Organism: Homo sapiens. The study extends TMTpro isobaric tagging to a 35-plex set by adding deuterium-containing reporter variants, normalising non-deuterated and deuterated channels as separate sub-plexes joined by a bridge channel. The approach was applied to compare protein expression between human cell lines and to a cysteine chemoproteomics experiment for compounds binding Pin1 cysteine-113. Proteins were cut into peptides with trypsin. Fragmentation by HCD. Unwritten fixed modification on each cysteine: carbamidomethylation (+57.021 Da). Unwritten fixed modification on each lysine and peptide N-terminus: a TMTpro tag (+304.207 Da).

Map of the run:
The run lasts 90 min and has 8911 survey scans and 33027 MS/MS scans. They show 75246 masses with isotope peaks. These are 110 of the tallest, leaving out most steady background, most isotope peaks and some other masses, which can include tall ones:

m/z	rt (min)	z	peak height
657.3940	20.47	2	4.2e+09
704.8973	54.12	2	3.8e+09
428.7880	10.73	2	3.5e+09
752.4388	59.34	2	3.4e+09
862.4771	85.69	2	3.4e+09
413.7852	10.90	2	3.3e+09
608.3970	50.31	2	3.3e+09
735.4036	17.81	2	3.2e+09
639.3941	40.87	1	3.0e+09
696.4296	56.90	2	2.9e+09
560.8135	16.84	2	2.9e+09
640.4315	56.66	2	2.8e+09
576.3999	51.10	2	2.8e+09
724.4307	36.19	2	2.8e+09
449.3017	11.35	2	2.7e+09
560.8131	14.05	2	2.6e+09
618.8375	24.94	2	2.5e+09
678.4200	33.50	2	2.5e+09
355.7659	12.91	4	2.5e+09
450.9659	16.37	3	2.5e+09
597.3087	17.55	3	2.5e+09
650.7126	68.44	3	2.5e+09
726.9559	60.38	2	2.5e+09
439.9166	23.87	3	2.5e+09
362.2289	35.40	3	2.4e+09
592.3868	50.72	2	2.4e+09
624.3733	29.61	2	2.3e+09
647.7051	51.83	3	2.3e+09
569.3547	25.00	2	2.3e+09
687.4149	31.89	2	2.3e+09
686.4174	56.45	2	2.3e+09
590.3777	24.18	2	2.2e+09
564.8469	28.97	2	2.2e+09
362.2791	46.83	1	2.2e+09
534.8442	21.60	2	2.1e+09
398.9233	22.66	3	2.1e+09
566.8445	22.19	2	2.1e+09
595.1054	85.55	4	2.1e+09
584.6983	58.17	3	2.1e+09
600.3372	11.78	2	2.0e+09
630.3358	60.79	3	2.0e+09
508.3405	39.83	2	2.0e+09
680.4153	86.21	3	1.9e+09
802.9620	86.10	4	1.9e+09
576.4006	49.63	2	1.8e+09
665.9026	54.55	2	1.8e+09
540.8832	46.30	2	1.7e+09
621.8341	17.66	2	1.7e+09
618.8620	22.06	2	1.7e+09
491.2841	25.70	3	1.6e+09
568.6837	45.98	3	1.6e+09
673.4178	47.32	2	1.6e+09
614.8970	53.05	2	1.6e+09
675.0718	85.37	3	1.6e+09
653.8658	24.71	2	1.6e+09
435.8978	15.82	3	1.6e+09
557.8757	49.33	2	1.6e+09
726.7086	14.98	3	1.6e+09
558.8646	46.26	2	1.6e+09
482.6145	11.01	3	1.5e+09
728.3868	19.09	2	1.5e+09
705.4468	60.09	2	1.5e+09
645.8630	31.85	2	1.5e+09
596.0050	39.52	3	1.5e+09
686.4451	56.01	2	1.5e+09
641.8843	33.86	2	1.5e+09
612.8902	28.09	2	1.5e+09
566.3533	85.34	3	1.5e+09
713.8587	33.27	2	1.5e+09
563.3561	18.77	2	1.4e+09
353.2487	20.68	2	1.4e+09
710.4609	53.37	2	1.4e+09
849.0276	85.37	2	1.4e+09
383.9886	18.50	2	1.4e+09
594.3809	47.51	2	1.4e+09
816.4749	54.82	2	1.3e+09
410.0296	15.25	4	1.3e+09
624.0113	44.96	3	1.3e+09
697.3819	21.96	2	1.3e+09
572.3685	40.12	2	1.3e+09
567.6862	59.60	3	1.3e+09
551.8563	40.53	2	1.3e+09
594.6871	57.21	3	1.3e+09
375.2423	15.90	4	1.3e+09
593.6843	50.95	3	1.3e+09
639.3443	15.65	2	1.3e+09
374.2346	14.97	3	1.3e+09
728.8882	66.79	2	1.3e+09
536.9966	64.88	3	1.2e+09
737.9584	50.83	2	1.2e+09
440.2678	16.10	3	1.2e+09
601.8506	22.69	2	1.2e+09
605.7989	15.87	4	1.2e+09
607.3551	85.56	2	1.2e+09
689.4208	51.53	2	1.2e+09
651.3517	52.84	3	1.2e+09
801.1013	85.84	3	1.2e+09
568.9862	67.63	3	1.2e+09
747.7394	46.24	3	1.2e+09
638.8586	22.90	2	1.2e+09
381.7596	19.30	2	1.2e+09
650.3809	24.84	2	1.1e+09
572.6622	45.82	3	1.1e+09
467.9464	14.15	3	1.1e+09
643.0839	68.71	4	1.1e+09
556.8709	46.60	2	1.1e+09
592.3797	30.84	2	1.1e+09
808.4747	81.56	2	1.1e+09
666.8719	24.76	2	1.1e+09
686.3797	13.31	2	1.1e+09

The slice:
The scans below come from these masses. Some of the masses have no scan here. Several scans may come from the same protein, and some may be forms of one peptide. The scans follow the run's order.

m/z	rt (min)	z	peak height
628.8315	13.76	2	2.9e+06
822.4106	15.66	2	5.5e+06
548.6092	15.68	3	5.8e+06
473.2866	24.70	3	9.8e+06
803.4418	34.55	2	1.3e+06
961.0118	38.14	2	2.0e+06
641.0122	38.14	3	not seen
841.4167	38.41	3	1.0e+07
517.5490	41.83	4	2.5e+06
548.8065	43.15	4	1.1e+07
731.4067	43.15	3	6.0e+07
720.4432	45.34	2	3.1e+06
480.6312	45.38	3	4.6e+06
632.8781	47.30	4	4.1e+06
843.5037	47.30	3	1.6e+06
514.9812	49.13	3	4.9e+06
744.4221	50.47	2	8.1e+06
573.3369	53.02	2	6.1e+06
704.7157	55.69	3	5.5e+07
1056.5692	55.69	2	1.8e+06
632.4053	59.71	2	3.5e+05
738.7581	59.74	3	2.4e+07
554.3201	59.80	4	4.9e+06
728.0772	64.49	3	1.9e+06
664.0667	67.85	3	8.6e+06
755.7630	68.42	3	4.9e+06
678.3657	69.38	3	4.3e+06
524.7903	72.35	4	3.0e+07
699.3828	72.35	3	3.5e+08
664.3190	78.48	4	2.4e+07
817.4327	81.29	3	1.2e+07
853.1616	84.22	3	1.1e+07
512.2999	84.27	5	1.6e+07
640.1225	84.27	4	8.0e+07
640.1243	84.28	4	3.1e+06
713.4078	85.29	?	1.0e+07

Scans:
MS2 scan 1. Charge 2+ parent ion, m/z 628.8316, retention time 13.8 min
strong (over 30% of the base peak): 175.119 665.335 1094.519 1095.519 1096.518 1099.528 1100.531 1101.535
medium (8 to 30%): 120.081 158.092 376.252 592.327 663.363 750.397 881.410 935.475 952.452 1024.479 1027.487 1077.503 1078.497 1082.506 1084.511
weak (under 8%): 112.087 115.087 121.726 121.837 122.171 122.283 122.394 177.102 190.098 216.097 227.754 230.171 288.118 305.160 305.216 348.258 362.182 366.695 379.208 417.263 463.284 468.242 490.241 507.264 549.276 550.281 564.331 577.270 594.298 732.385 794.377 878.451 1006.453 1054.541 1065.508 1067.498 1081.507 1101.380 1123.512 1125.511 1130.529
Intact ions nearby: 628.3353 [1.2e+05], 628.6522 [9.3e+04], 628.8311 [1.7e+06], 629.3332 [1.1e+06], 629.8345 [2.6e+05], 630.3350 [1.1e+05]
Fragment assignments: 112.087 R-17 immonium; 120.081 F immonium; 158.092 y1-17; 175.119 y1; 288.118 internal SEA; 305.160 y2-17; 305.216 whole tag; 348.258 a1; 362.182 y3-17; 376.252 b1; 379.208 y3; 463.284 b2; 490.241 y4-17; 507.264 y4; 564.331 a3; 577.270 y5-17; 592.327 b3; 594.298 y5; 663.363 b4; 665.335 y6; 732.385 b5-18; 750.397 b5; 794.377 y7; 878.451 b6; 881.410 y8; 935.475 b7; 1065.508 b8-17
First choice: ASEASQGFR - very high, 99%

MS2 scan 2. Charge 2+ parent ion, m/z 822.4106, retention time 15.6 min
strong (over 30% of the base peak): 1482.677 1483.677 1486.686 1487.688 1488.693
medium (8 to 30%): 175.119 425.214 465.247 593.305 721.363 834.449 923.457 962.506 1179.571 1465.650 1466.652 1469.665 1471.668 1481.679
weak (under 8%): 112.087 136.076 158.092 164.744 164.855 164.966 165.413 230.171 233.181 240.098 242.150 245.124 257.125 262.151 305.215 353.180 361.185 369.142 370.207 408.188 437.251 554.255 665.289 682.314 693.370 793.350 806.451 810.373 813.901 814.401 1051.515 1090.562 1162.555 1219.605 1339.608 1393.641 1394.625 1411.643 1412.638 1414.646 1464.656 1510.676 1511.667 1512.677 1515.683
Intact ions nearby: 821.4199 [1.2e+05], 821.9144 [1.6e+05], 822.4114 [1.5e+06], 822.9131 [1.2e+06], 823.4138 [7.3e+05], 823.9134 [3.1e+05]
Fragment assignments: 112.087 R-17 immonium; 136.076 Y immonium; 158.092 y1-17; 175.119 y1; 245.124 y2-17; 262.151 y2; 305.215 whole tag; 370.207 internal QQL; 408.188 y3-17; 425.214 y3; 437.251 a1; 465.247 b1; 554.255 y4; 593.305 b2; 665.289 y5-17; 682.314 y5; 693.370 a3; 721.363 b3; 793.350 y6-17; 806.451 a4; 810.373 y6; 813.901 parent-17(2+); 814.401 parent-17(2+) iso1; 834.449 b4; 923.457 y7; 962.506 b5; 1051.515 y8; 1090.562 b6; 1162.555 y9-17; 1179.571 y9; 1219.605 b7
First choice: CQQLQQEYSR - very high, 99%

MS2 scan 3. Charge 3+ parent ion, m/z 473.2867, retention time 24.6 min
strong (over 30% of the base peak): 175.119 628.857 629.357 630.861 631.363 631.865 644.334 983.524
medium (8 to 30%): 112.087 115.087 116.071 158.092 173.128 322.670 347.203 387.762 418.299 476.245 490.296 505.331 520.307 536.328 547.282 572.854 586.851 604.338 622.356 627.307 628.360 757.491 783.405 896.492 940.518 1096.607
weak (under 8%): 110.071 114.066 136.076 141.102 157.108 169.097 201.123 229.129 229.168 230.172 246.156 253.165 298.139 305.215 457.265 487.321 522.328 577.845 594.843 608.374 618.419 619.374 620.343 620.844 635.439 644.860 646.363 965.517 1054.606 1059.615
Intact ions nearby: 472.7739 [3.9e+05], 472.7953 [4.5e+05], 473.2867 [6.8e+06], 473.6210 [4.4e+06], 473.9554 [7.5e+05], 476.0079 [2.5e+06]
Fragment assignments: 112.087 R-17 immonium; 141.102 internal PA-28; 157.108 y1-18; 158.092 y1-17; 169.097 internal PA; 173.128 internal SL-28; 175.119 y1; 201.123 internal SL; 229.129 y2-17; 246.156 y2; 298.139 internal PAE; 305.215 whole tag; 322.670 y6(2+); 347.203 y3; 387.762 b4(2+); 418.299 b1; 457.265 y8(2+); 476.245 y4; 487.321 b2-18; 505.331 b2; 536.328 b7(2+); 547.282 y5; 577.845 b8-18(2+); 586.851 b8(2+); 618.419 b3; 627.307 y6-17; 644.334 y6; 757.491 b4-17; 783.405 y7-17; 896.492 y8-17; 983.524 y9-17
First choice: LSLRPAETAR - very high, 99%

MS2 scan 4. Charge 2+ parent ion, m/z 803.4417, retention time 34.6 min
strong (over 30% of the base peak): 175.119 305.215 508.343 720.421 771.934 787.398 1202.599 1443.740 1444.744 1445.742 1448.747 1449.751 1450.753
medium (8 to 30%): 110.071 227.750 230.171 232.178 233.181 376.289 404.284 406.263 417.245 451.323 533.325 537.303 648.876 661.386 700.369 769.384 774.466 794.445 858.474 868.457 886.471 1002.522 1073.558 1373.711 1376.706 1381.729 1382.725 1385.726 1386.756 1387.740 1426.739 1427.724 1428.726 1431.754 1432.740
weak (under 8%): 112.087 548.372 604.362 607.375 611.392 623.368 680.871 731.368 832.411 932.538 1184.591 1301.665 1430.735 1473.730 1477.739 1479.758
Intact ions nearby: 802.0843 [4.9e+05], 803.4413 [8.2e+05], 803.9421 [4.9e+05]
Fragment assignments: 112.087 R-17 immonium; 175.119 y1; 305.215 whole tag; 376.289 a1; 404.284 b1; 417.245 y3; 533.325 b2; 604.362 b3; 661.386 b4; 731.368 y6; 774.466 b5; 832.411 y7; 932.538 b7; 1002.522 y9; 1073.558 y10; 1184.591 y11-18; 1202.599 y11; 1431.754 b11
First choice: VEAGITGQELER - very high, 99%

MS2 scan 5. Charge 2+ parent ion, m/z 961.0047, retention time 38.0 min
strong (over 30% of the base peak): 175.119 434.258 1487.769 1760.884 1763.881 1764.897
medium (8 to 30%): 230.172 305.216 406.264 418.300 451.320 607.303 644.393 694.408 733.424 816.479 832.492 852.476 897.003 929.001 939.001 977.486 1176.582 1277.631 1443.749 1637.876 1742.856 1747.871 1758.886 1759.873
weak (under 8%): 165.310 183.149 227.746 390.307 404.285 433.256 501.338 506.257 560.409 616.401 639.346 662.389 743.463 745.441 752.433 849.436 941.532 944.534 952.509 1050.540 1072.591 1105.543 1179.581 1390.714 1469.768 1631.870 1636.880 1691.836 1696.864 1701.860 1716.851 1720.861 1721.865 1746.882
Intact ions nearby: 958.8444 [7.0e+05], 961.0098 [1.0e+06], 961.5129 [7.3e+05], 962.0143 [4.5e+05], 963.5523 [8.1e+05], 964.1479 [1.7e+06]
Fragment assignments: 175.119 y1; 305.216 whole tag; 406.264 a1; 434.258 b1; 506.257 y4; 607.303 y5; 616.401 a3; 639.346 internal PLTAQQ; 644.393 b3; 745.441 b4; 816.479 b5; 849.436 y7; 944.534 b6; 977.486 y8; 1072.591 b7; 1105.543 y9; 1176.582 y10; 1277.631 y11; 1390.714 y12; 1469.768 y13-18; 1487.769 y13
First choice: EPLTAQQLETTTER - high, 90%

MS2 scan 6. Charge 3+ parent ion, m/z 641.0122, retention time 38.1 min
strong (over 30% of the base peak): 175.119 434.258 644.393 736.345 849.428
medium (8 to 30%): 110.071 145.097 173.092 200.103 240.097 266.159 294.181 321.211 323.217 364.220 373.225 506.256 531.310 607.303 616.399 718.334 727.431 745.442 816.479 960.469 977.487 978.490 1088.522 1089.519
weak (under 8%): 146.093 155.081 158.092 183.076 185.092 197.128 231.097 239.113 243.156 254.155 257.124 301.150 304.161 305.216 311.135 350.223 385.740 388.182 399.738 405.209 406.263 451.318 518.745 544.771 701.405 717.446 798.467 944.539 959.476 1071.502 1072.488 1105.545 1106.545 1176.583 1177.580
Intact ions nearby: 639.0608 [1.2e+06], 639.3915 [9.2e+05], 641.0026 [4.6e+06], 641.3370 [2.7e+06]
The same neutral mass as scan 5, at another charge and at about the same time. Shared peaks include that scan's b6, y1, y4, y5, y7, y8, y9 and y10.
Fragment assignments: 145.097 internal TA-28; 155.081 internal TA-18; 158.092 y1-17; 173.092 internal TA; 175.119 y1; 200.103 internal AQ; 231.097 internal ET; 257.124 internal QQ; 301.150 internal TAQ; 304.161 y2; 305.216 whole tag; 388.182 y3-17; 405.209 y3; 406.263 a1; 434.258 b1; 506.256 y4; 531.310 b2; 607.303 y5; 616.399 a3; 644.393 b3; 717.446 a4; 718.334 y6-18; 727.431 b4-18; 736.345 y6; 745.442 b4; 798.467 b5-18; 816.479 b5; 849.428 y7; 944.539 b6; 959.476 y8-18; 960.469 y8-17; 977.487 y8; 978.490 y8 iso1; 1088.522 y9-17; 1089.519 y9-17 iso1; 1105.545 y9; 1106.545 y9 iso1; 1176.583 y10
First choice: EPLTAQQLETTTER - very high, 99%

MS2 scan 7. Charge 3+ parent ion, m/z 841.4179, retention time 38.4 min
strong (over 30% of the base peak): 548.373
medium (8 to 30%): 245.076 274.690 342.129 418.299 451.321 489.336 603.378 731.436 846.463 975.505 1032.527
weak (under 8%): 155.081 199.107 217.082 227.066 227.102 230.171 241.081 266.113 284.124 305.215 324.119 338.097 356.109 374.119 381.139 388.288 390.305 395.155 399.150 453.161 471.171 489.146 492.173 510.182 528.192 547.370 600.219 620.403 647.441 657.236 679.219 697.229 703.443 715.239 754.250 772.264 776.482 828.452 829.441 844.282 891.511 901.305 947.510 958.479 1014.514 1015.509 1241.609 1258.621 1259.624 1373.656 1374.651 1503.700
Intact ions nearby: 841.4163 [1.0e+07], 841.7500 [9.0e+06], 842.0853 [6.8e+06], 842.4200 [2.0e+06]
Fragment assignments: 155.081 internal GP; 199.107 internal PE-28; 217.082 internal DE-28; 227.066 internal DE-18; 227.102 internal PE; 245.076 internal DE; 266.113 internal EGP-18; 274.690 y2(2+); 284.124 internal EGP; 305.215 whole tag; 324.119 internal PED-18; 342.129 internal PED; 356.109 internal EDE-18; 374.119 internal EDE; 390.305 a1; 399.150 internal DEGP; 418.299 b1; 451.321 y1; 471.171 internal PEDE; 489.146 internal DEED; 489.336 b2; 548.373 y2; 600.219 internal PEDEE; 603.378 b3; 647.441 y3; 703.443 a4; 715.239 internal PEDEED; 731.436 b4; 776.482 y4; 828.452 b5-18; 829.441 b5-17; 846.463 b5; 891.511 y5; 947.510 a6; 958.479 b6-17; 975.505 b6; 1014.514 b7-18; 1015.509 b7-17; 1032.527 b7; 1258.621 b9; 1259.624 b9 iso1; 1373.656 b10
First choice: LANQDEGPEDEEDEVPK - very high, 99%

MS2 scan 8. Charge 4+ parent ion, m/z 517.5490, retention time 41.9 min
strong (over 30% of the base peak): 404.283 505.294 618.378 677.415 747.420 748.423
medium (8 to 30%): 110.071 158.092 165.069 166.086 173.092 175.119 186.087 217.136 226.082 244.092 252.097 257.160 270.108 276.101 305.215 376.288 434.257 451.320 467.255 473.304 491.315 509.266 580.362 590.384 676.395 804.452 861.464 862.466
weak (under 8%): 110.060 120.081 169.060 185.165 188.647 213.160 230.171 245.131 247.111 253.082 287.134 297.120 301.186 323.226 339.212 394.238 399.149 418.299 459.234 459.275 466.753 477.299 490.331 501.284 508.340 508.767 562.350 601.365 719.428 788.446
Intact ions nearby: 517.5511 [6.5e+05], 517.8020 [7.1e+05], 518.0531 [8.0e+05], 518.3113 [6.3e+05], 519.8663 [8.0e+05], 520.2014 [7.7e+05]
Fragment assignments: 305.215 whole tag; 339.212 y3(2+); 376.288 a1; 394.238 y4-18(2+); 404.283 b1; 451.320 y1; 473.304 b2-18; 491.315 b2; 562.350 y2-18; 580.362 y2; 601.365 b3-18; 676.395 b4; 677.415 y3; 788.446 y4-17; 804.452 b5
First choice: VSQGQLVVM(+15.99)QPEK - very high, 99%

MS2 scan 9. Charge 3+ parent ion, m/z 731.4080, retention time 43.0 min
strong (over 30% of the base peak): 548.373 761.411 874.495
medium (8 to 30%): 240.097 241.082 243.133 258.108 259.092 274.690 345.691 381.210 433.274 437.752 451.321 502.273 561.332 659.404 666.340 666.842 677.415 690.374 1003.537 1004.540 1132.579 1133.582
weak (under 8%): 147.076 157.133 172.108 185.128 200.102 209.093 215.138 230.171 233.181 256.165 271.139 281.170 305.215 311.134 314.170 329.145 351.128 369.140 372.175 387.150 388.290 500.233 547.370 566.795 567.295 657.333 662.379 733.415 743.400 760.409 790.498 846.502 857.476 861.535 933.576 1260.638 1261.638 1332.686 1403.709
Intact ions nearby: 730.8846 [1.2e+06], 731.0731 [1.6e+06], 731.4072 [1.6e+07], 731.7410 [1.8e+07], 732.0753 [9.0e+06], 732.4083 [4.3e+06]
Fragment assignments: 157.133 internal AL-28; 172.108 internal QA-28; 185.128 internal AL; 200.102 internal QA; 215.138 internal LE-28; 240.097 internal QE-18; 241.082 internal EE-18; 243.133 internal LE; 256.165 internal AAL; 258.108 internal QE; 259.092 internal EE; 271.139 internal QAA; 274.690 y2(2+); 305.215 whole tag; 311.134 internal QEA-18; 314.170 internal EAL; 329.145 internal QEA; 369.140 internal EEQ-18; 372.175 internal LEE; 387.150 internal EEQ; 433.274 b1; 451.321 y1; 500.233 internal LEEQ; 548.373 y2; 561.332 b2; 659.404 y3-18; 662.379 a3; 677.415 y3; 690.374 b3; 733.415 a4; 743.400 b4-18; 761.411 b4; 790.498 y4; 846.502 a5; 857.476 b5-17; 861.535 y5; 874.495 b5; 1003.537 b6; 1004.540 b6 iso1; 1132.579 b7; 1133.582 b7 iso1; 1260.638 b8; 1261.638 b8 iso1
First choice: QQEALEEQAALEPK - very high, 99%

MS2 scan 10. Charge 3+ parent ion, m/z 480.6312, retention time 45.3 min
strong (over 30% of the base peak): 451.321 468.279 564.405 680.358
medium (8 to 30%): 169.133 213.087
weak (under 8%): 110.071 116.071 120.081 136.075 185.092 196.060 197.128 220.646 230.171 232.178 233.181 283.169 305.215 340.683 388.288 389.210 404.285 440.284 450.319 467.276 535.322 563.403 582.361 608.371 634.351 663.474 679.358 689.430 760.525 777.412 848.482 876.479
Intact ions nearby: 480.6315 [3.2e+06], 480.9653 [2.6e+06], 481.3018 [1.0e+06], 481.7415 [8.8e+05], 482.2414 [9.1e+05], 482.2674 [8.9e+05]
Fragment assignments: 136.075 Y immonium; 169.133 internal PV-28; 185.092 internal PD-28; 197.128 internal PV; 213.087 internal PD; 305.215 whole tag; 440.284 a1; 451.321 y1; 468.279 b1; 564.405 y2; 663.474 y3; 680.358 b3; 760.525 y4; 777.412 b4; 848.482 a5; 876.479 b5
First choice: YPDPVIK - very high, 99%

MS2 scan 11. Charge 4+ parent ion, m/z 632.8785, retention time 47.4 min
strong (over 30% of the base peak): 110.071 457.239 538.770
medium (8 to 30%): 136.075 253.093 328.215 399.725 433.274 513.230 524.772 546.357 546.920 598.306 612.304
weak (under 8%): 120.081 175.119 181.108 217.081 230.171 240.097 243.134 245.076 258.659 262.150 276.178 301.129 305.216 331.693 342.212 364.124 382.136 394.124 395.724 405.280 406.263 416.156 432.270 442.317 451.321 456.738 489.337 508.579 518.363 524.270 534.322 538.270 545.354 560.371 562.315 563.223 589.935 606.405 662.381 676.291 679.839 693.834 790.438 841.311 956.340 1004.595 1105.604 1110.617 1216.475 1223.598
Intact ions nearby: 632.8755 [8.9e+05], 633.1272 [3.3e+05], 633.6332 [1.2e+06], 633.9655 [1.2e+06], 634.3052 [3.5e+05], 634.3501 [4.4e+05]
Fragment assignments: 305.216 whole tag; 406.263 b1; 442.317 y2(2+); 451.321 y1; 534.322 b2; 606.405 y5(2+); 662.381 b3; 790.438 b4
First choice: TQQQVEAEVTNIKK - high, 90%

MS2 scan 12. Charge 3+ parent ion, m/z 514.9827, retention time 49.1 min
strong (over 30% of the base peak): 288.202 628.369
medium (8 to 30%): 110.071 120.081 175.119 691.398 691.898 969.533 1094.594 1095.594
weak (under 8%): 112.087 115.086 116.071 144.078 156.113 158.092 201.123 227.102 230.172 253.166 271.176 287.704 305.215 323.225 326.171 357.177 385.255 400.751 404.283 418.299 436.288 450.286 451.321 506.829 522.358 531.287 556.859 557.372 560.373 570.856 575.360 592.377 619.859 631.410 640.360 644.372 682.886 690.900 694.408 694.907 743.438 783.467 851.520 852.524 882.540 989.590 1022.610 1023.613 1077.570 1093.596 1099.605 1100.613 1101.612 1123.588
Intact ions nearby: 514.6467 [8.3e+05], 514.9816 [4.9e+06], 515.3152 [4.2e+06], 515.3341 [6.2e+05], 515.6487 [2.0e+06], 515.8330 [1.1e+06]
Fragment assignments: 112.087 R-17 immonium; 158.092 y1-17; 175.119 y1; 227.102 internal PE; 271.176 y2-17; 287.704 b2(2+); 288.202 y2; 305.215 whole tag; 326.171 internal PEV; 357.177 internal LQD; 400.751 b4(2+); 418.299 b1; 450.286 b5(2+); 506.829 b6(2+); 531.287 y4; 557.372 b2-17; 570.856 b7(2+); 619.859 b8-17(2+); 628.369 b8(2+); 644.372 y5; 743.438 y6; 783.467 b4-17; 882.540 b5-17; 969.533 y8
First choice: LRPEVLQDLR - very high, 99%

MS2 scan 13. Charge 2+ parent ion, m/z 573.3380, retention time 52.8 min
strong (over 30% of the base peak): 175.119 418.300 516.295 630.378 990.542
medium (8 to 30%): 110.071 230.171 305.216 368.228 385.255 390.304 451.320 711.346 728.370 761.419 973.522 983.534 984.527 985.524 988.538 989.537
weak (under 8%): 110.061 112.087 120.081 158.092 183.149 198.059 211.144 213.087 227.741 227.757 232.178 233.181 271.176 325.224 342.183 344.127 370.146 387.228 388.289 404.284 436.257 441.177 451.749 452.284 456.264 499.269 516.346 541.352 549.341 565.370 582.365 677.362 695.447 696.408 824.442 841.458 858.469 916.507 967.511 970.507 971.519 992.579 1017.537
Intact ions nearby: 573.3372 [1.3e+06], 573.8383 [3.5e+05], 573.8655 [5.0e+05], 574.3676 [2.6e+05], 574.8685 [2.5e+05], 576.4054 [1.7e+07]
Fragment assignments: 112.087 R-17 immonium; 158.092 y1-17; 175.119 y1; 183.149 internal PL-28; 211.144 internal PL; 213.087 internal PD; 271.176 y2-17; 305.216 whole tag; 342.183 internal MPL; 344.127 internal PDM; 368.228 y3-17; 385.255 y3; 390.304 a1; 418.300 b1; 441.177 internal PDMP; 499.269 y4-17; 516.295 y4; 630.378 b3; 711.346 y6-17; 728.370 y6; 761.419 b4; 858.469 b5
First choice: LPDMPLR - high, 90%

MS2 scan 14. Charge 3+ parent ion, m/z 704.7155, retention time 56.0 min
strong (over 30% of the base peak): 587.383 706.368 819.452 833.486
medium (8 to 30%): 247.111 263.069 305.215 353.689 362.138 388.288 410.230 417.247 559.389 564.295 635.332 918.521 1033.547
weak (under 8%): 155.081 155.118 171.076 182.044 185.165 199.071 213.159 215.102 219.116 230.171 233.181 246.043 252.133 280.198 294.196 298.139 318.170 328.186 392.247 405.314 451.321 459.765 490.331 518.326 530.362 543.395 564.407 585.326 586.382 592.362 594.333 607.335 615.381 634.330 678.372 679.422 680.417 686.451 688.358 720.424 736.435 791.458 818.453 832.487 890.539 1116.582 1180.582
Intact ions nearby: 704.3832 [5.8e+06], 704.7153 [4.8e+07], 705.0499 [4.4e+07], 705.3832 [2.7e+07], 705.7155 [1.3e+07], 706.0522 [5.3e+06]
Fragment assignments: 155.081 internal PG; 185.165 internal IV-28; 213.159 internal IV; 215.102 internal VD; 247.111 y2; 263.069 internal DM(+15.99); 305.215 whole tag; 328.186 internal IVD; 362.138 internal VDM(+15.99); 392.247 b1; 417.247 y5(2+); 490.331 internal GK; 530.362 internal KP; 564.295 b3; 587.383 internal PGK; 607.335 a4; 635.332 b4; 678.372 a5; 686.451 internal VPGK; 688.358 b5-18; 706.368 b5; 736.435 y4; 791.458 a6; 819.452 b6; 833.486 y5; 918.521 b7; 1033.547 b8; 1116.582 b9-64; 1180.582 b9
First choice: SGDAAIVDM(+15.99)VPGKPM - very high, 99%

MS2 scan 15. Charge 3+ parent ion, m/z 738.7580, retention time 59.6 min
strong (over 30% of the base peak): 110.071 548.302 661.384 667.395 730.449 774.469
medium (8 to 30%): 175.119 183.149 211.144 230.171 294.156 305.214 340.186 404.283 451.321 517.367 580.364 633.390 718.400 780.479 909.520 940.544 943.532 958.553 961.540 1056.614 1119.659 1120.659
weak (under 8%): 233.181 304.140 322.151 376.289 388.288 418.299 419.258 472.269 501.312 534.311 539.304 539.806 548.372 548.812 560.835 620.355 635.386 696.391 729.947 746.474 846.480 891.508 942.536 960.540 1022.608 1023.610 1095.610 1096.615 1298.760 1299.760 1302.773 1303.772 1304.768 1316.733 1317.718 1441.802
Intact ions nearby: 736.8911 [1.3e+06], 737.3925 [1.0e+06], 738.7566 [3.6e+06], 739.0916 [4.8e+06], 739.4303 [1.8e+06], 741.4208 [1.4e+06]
Fragment assignments: 110.071 H immonium; 183.149 internal LP-28; 211.144 internal LP; 304.140 internal PSH-18; 305.214 whole tag; 322.151 internal PSH; 340.186 internal PLE; 419.258 b1; 451.321 y1; 539.304 b7-18(2+); 539.806 b7-18(2+) iso1; 548.302 b2; 580.364 y2; 620.355 y8-17(2+); 633.390 a3; 661.384 b3; 667.395 y3; 746.474 a4; 774.469 b4; 780.479 y4; 891.508 y5-18; 909.520 y5; 940.544 b6-18; 958.553 b6; 1022.608 y6; 1023.610 y6 iso1; 1095.610 b7; 1096.615 b7 iso1; 1119.659 y7; 1120.659 y7 iso1
First choice: NELLPSHPLELSEK - very high, 99%

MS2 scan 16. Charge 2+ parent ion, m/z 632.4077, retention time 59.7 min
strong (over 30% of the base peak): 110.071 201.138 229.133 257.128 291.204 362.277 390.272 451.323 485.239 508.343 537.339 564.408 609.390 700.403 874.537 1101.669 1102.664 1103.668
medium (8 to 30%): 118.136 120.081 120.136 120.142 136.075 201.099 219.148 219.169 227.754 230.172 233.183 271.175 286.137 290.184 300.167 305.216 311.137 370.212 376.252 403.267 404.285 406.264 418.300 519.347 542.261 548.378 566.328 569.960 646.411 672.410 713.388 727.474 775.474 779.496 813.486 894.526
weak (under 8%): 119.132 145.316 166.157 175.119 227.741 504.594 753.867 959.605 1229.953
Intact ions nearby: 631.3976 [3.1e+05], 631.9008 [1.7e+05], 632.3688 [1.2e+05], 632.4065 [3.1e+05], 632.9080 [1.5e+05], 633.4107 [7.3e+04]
Fragment assignments: no assignments
First choice: unidentified

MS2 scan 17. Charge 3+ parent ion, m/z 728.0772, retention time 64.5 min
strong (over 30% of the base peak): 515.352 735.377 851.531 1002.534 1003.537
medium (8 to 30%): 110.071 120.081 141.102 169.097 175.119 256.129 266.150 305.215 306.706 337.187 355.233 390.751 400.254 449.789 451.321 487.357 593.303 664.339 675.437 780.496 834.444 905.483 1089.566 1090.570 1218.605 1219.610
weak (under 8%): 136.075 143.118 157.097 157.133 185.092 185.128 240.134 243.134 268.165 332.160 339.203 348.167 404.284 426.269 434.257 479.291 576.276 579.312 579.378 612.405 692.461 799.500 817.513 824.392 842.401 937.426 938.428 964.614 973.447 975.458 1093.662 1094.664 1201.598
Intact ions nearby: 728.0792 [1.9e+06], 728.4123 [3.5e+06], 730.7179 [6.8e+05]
Fragment assignments: 136.075 Y immonium; 141.102 internal PA-28; 157.097 internal SP-28; 157.133 internal AI-28; 169.097 internal PA; 175.119 y1; 185.092 internal SP; 185.128 internal AI; 240.134 internal PAA; 243.134 internal IE; 256.129 internal SPA; 266.150 internal PPA; 268.165 internal PAV; 305.215 whole tag; 332.160 internal PAY; 337.187 internal PPAA; 339.203 internal PAVA; 487.357 a2; 515.352 b2; 576.276 y5-17; 579.312 internal PPAAIE; 593.303 y5; 612.405 b3; 664.339 y6; 735.377 y7; 780.496 b5; 834.444 y8; 851.531 b6; 905.483 y9; 964.614 b7; 1002.534 y10; 1003.537 y10 iso1; 1089.566 y11; 1090.570 y11 iso1; 1093.662 b8; 1094.664 b8 iso1; 1218.605 y12; 1219.610 y12 iso1
First choice: PLPPAAIESPAVAAPAYSR - very high, 99%

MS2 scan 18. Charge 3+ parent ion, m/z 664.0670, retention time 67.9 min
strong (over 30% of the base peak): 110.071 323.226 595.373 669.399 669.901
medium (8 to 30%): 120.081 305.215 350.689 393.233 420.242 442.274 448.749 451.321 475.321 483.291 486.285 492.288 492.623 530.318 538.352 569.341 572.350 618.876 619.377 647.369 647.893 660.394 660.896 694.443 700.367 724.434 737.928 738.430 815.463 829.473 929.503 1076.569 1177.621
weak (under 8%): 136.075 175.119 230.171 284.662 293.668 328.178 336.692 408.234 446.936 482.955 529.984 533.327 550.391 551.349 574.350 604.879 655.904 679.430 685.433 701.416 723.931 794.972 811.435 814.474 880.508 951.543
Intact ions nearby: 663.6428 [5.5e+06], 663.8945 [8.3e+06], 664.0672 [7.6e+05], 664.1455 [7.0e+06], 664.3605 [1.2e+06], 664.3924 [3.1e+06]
Fragment assignments: 305.215 whole tag; 451.321 y1; 475.321 b2; 550.391 y2; 572.350 y8-18(2+); 679.430 y3; 701.416 b4; 829.473 b5
First choice: GIPEQIGALQEVK - high, 90%

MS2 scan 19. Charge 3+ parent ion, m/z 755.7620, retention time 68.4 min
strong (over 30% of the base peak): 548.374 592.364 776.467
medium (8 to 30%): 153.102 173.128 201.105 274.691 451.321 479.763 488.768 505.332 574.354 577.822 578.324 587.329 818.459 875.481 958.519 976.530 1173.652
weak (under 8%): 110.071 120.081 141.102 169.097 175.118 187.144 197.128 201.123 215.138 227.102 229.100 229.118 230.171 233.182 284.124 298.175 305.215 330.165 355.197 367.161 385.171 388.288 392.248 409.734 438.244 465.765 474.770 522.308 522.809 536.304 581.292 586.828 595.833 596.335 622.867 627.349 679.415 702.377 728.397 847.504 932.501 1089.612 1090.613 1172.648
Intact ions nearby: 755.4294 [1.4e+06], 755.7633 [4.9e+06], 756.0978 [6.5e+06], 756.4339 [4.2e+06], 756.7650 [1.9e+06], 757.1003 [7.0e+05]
Fragment assignments: 141.102 internal AP-28; 169.097 internal AP; 173.128 internal LS-28; 187.144 internal TL-28; 197.128 internal TL-18; 201.105 internal PM-28; 201.123 internal LS; 215.138 internal TL; 227.102 internal PE; 229.100 internal PM; 229.118 internal VE; 274.691 y2(2+); 284.124 internal PEG; 298.175 internal LSP; 305.215 whole tag; 330.165 internal TVE; 385.171 internal PEGT; 392.248 b1; 451.321 y1; 505.332 b2; 548.374 y2; 574.354 b3-18; 592.364 b3; 679.415 y3; 776.467 y4; 818.459 b5; 847.504 y5; 875.481 b6; 958.519 b7-18; 976.530 b7; 1089.612 b8; 1090.613 b8 iso1; 1172.648 b9-18; 1173.652 b9-18 iso1
First choice: SLSPEGTLTVEAPMPK - very high, 99%

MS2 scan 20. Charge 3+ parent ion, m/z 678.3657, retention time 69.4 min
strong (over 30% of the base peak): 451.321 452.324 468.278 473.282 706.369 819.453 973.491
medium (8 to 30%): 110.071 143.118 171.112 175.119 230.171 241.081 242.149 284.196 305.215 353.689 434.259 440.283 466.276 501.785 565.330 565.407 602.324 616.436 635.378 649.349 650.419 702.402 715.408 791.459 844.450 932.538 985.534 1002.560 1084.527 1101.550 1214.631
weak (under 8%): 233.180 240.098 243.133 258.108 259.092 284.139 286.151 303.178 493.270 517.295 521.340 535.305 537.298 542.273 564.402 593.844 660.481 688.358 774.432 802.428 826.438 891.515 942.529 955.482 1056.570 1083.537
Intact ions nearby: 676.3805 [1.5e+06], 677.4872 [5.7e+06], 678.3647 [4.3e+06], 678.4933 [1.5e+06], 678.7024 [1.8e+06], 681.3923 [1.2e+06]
Fragment assignments: 143.118 internal GL-28; 171.112 internal GL; 175.119 y1; 240.098 internal QE-18; 241.081 internal EE-18; 242.149 internal LQ; 243.133 internal EL; 258.108 internal QE; 259.092 internal EE; 284.196 internal GLL; 286.151 y2-17; 303.178 y2; 305.215 whole tag; 434.259 b1; 473.282 y4; 517.295 b2-18; 535.305 b2; 542.273 y9-18(2+); 602.324 y5; 649.349 b3; 688.358 b4-18; 706.369 b4; 715.408 y6; 791.459 a5; 802.428 b5-17; 819.453 b5; 826.438 y7-18; 844.450 y7; 932.538 b6; 955.482 y8-18; 973.491 y8; 1083.537 y9-18; 1084.527 y9-17; 1101.550 y9; 1214.631 y10
First choice: ETNGLLQEELEGLQR - very high, 99%

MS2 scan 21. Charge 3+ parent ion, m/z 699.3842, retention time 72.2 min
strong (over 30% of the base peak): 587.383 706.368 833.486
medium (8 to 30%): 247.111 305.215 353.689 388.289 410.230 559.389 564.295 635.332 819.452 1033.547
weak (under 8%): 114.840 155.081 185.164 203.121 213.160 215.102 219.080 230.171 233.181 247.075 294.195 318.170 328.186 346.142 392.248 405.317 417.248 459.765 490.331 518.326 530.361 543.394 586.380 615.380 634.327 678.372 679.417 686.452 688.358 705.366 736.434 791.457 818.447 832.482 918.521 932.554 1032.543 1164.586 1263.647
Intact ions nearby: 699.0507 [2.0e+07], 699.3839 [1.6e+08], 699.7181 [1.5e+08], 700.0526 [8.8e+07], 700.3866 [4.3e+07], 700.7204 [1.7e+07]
Relative to scan 14, this peptide measures about 15.99 Da lighter. Recurring here: scan 14's b5, b6, b7, b8, y2, y4, y5 and y5(2+). Moved by the same mass: that scan's b9 to 1164.586.
Fragment assignments: 155.081 internal PG; 185.164 internal IV-28; 213.160 internal IV; 215.102 internal VD; 219.080 internal DM-28; 247.075 internal DM; 247.111 y2; 305.215 whole tag; 328.186 internal IVD; 346.142 internal VDM; 392.248 b1; 417.248 y5(2+); 490.331 internal GK; 530.361 internal KP; 564.295 b3; 587.383 internal PGK; 635.332 b4; 678.372 a5; 679.417 y3; 686.452 internal VPGK; 688.358 b5-18; 706.368 b5; 736.434 y4; 791.457 a6; 819.452 b6; 833.486 y5; 918.521 b7; 932.554 y6; 1033.547 b8; 1164.586 b9; 1263.647 b10
First choice: SGDAAIVDMVPGKPM - very high, 99%

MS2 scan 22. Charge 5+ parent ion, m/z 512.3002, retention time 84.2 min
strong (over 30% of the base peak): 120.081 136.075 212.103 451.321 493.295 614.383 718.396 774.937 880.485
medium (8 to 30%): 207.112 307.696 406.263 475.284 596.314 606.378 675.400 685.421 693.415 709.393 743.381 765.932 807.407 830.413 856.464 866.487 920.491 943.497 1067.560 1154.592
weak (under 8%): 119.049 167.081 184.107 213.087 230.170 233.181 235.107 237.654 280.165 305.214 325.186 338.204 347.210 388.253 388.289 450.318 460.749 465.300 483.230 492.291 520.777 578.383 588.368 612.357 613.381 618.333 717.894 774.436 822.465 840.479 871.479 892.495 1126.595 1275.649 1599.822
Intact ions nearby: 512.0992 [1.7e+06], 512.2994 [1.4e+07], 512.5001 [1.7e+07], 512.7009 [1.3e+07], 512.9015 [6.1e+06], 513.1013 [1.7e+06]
Fragment assignments: 120.081 F immonium; 136.075 Y immonium; 184.107 internal PN-28; 207.112 internal SF-28; 212.103 internal PN; 213.087 internal PD; 235.107 internal SF; 305.214 whole tag; 307.696 y2(2+); 325.186 internal LPN; 406.263 b1; 451.321 y1; 465.300 a2; 475.284 b2-18; 483.230 internal NRPD; 493.295 b2; 578.383 a3; 588.368 b3-18; 606.378 b3; 612.357 b8(2+); 614.383 y2; 675.400 b4-18; 685.421 y3; 693.415 b4; 709.393 b10-18(2+); 718.396 b10(2+); 765.932 b11-18(2+); 774.937 b11(2+); 822.465 b5-18; 840.479 b5; 871.479 b13-18(2+); 880.485 b13(2+)
First choice: TSLSFLNRPDLPNLAYK - very high, 99%

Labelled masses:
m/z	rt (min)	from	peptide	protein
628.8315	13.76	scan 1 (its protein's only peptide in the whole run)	ASEASQGFR	MARCHF7 (rests on one peptide)
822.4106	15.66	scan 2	CQQLQQEYSR	CDK5RAP3
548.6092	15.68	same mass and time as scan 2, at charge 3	CQQLQQEYSR	CDK5RAP3
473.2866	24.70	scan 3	LSLRPAETAR	MIEF1
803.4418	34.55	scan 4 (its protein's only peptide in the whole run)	VEAGITGQELER	AGPS (rests on one peptide)
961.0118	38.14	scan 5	EPLTAQQLETTTER	CC2D1A
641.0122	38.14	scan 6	EPLTAQQLETTTER	CC2D1A
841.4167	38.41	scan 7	LANQDEGPEDEEDEVPK	CC2D1A
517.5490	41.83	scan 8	VSQGQLVVM(+15.99)QPEK	PDIA4
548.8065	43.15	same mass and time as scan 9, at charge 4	QQEALEEQAALEPK	CDK5RAP3
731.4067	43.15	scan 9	QQEALEEQAALEPK	CDK5RAP3
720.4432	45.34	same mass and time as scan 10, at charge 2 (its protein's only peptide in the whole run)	YPDPVIK	RPS4Y1 (rests on one peptide)
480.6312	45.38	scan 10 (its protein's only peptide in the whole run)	YPDPVIK	RPS4Y1 (rests on one peptide)
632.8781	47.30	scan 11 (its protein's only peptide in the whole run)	TQQQVEAEVTNIKK	COPS7B (rests on one peptide)
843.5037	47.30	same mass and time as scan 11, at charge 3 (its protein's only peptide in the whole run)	TQQQVEAEVTNIKK	COPS7B (rests on one peptide)
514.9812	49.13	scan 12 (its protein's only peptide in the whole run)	LRPEVLQDLR	HPCAL1 (rests on one peptide)
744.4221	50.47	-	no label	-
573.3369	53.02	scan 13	LPDMPLR	MIEF1
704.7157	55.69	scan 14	SGDAAIVDM(+15.99)VPGKPM	EEF1A1 (or a close relative)
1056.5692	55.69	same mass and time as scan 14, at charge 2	SGDAAIVDM(+15.99)VPGKPM	EEF1A1 (or a close relative)
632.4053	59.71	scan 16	no label	-
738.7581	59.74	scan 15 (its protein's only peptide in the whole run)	NELLPSHPLELSEK	POMP (rests on one peptide)
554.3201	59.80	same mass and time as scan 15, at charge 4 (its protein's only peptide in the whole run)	NELLPSHPLELSEK	POMP (rests on one peptide)
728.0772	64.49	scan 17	PLPPAAIESPAVAAPAYSR	HSPB1
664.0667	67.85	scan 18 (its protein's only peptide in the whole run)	GIPEQIGALQEVK	LRRC8E (rests on one peptide)
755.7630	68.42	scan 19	SLSPEGTLTVEAPMPK	HSPB1
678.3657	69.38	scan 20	ETNGLLQEELEGLQR	MAD1L1
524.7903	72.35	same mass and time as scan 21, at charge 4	SGDAAIVDMVPGKPM	EEF1A1 (or a close relative)
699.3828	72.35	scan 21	SGDAAIVDMVPGKPM	EEF1A1 (or a close relative)
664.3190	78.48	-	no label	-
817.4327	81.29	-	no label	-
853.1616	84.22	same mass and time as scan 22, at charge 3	TSLSFLNRPDLPNLAYK	ABHD10
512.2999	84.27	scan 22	TSLSFLNRPDLPNLAYK	ABHD10
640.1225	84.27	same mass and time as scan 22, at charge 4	TSLSFLNRPDLPNLAYK	ABHD10
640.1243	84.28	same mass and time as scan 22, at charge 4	TSLSFLNRPDLPNLAYK	ABHD10
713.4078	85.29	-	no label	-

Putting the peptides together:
- Scans 2 and 9: 2 peptides of CDK5 regulatory subunit-associated protein 3 (CDK5RAP3, Q96JB5). These scans cover residues 136-145 and 458-471 of its 506 residues.
- Scans 3 and 13: 2 peptides of Mitochondrial dynamics protein MIEF1 (MIEF1, Q9NQG6). These scans cover residues 176-182 and 339-348 of its 463 residues.
- Scans 5, 6 and 7: 2 peptides of Coiled-coil and C2 domain-containing protein 1A (CC2D1A, Q6P1N0). These scans cover residues 435-451 and 792-805 of its 951 residues.
- Scans 17 and 19: 2 peptides of Heat shock protein beta-1 (HSPB1, P04792). These scans cover residues 57-75 and 156-171 of its 205 residues.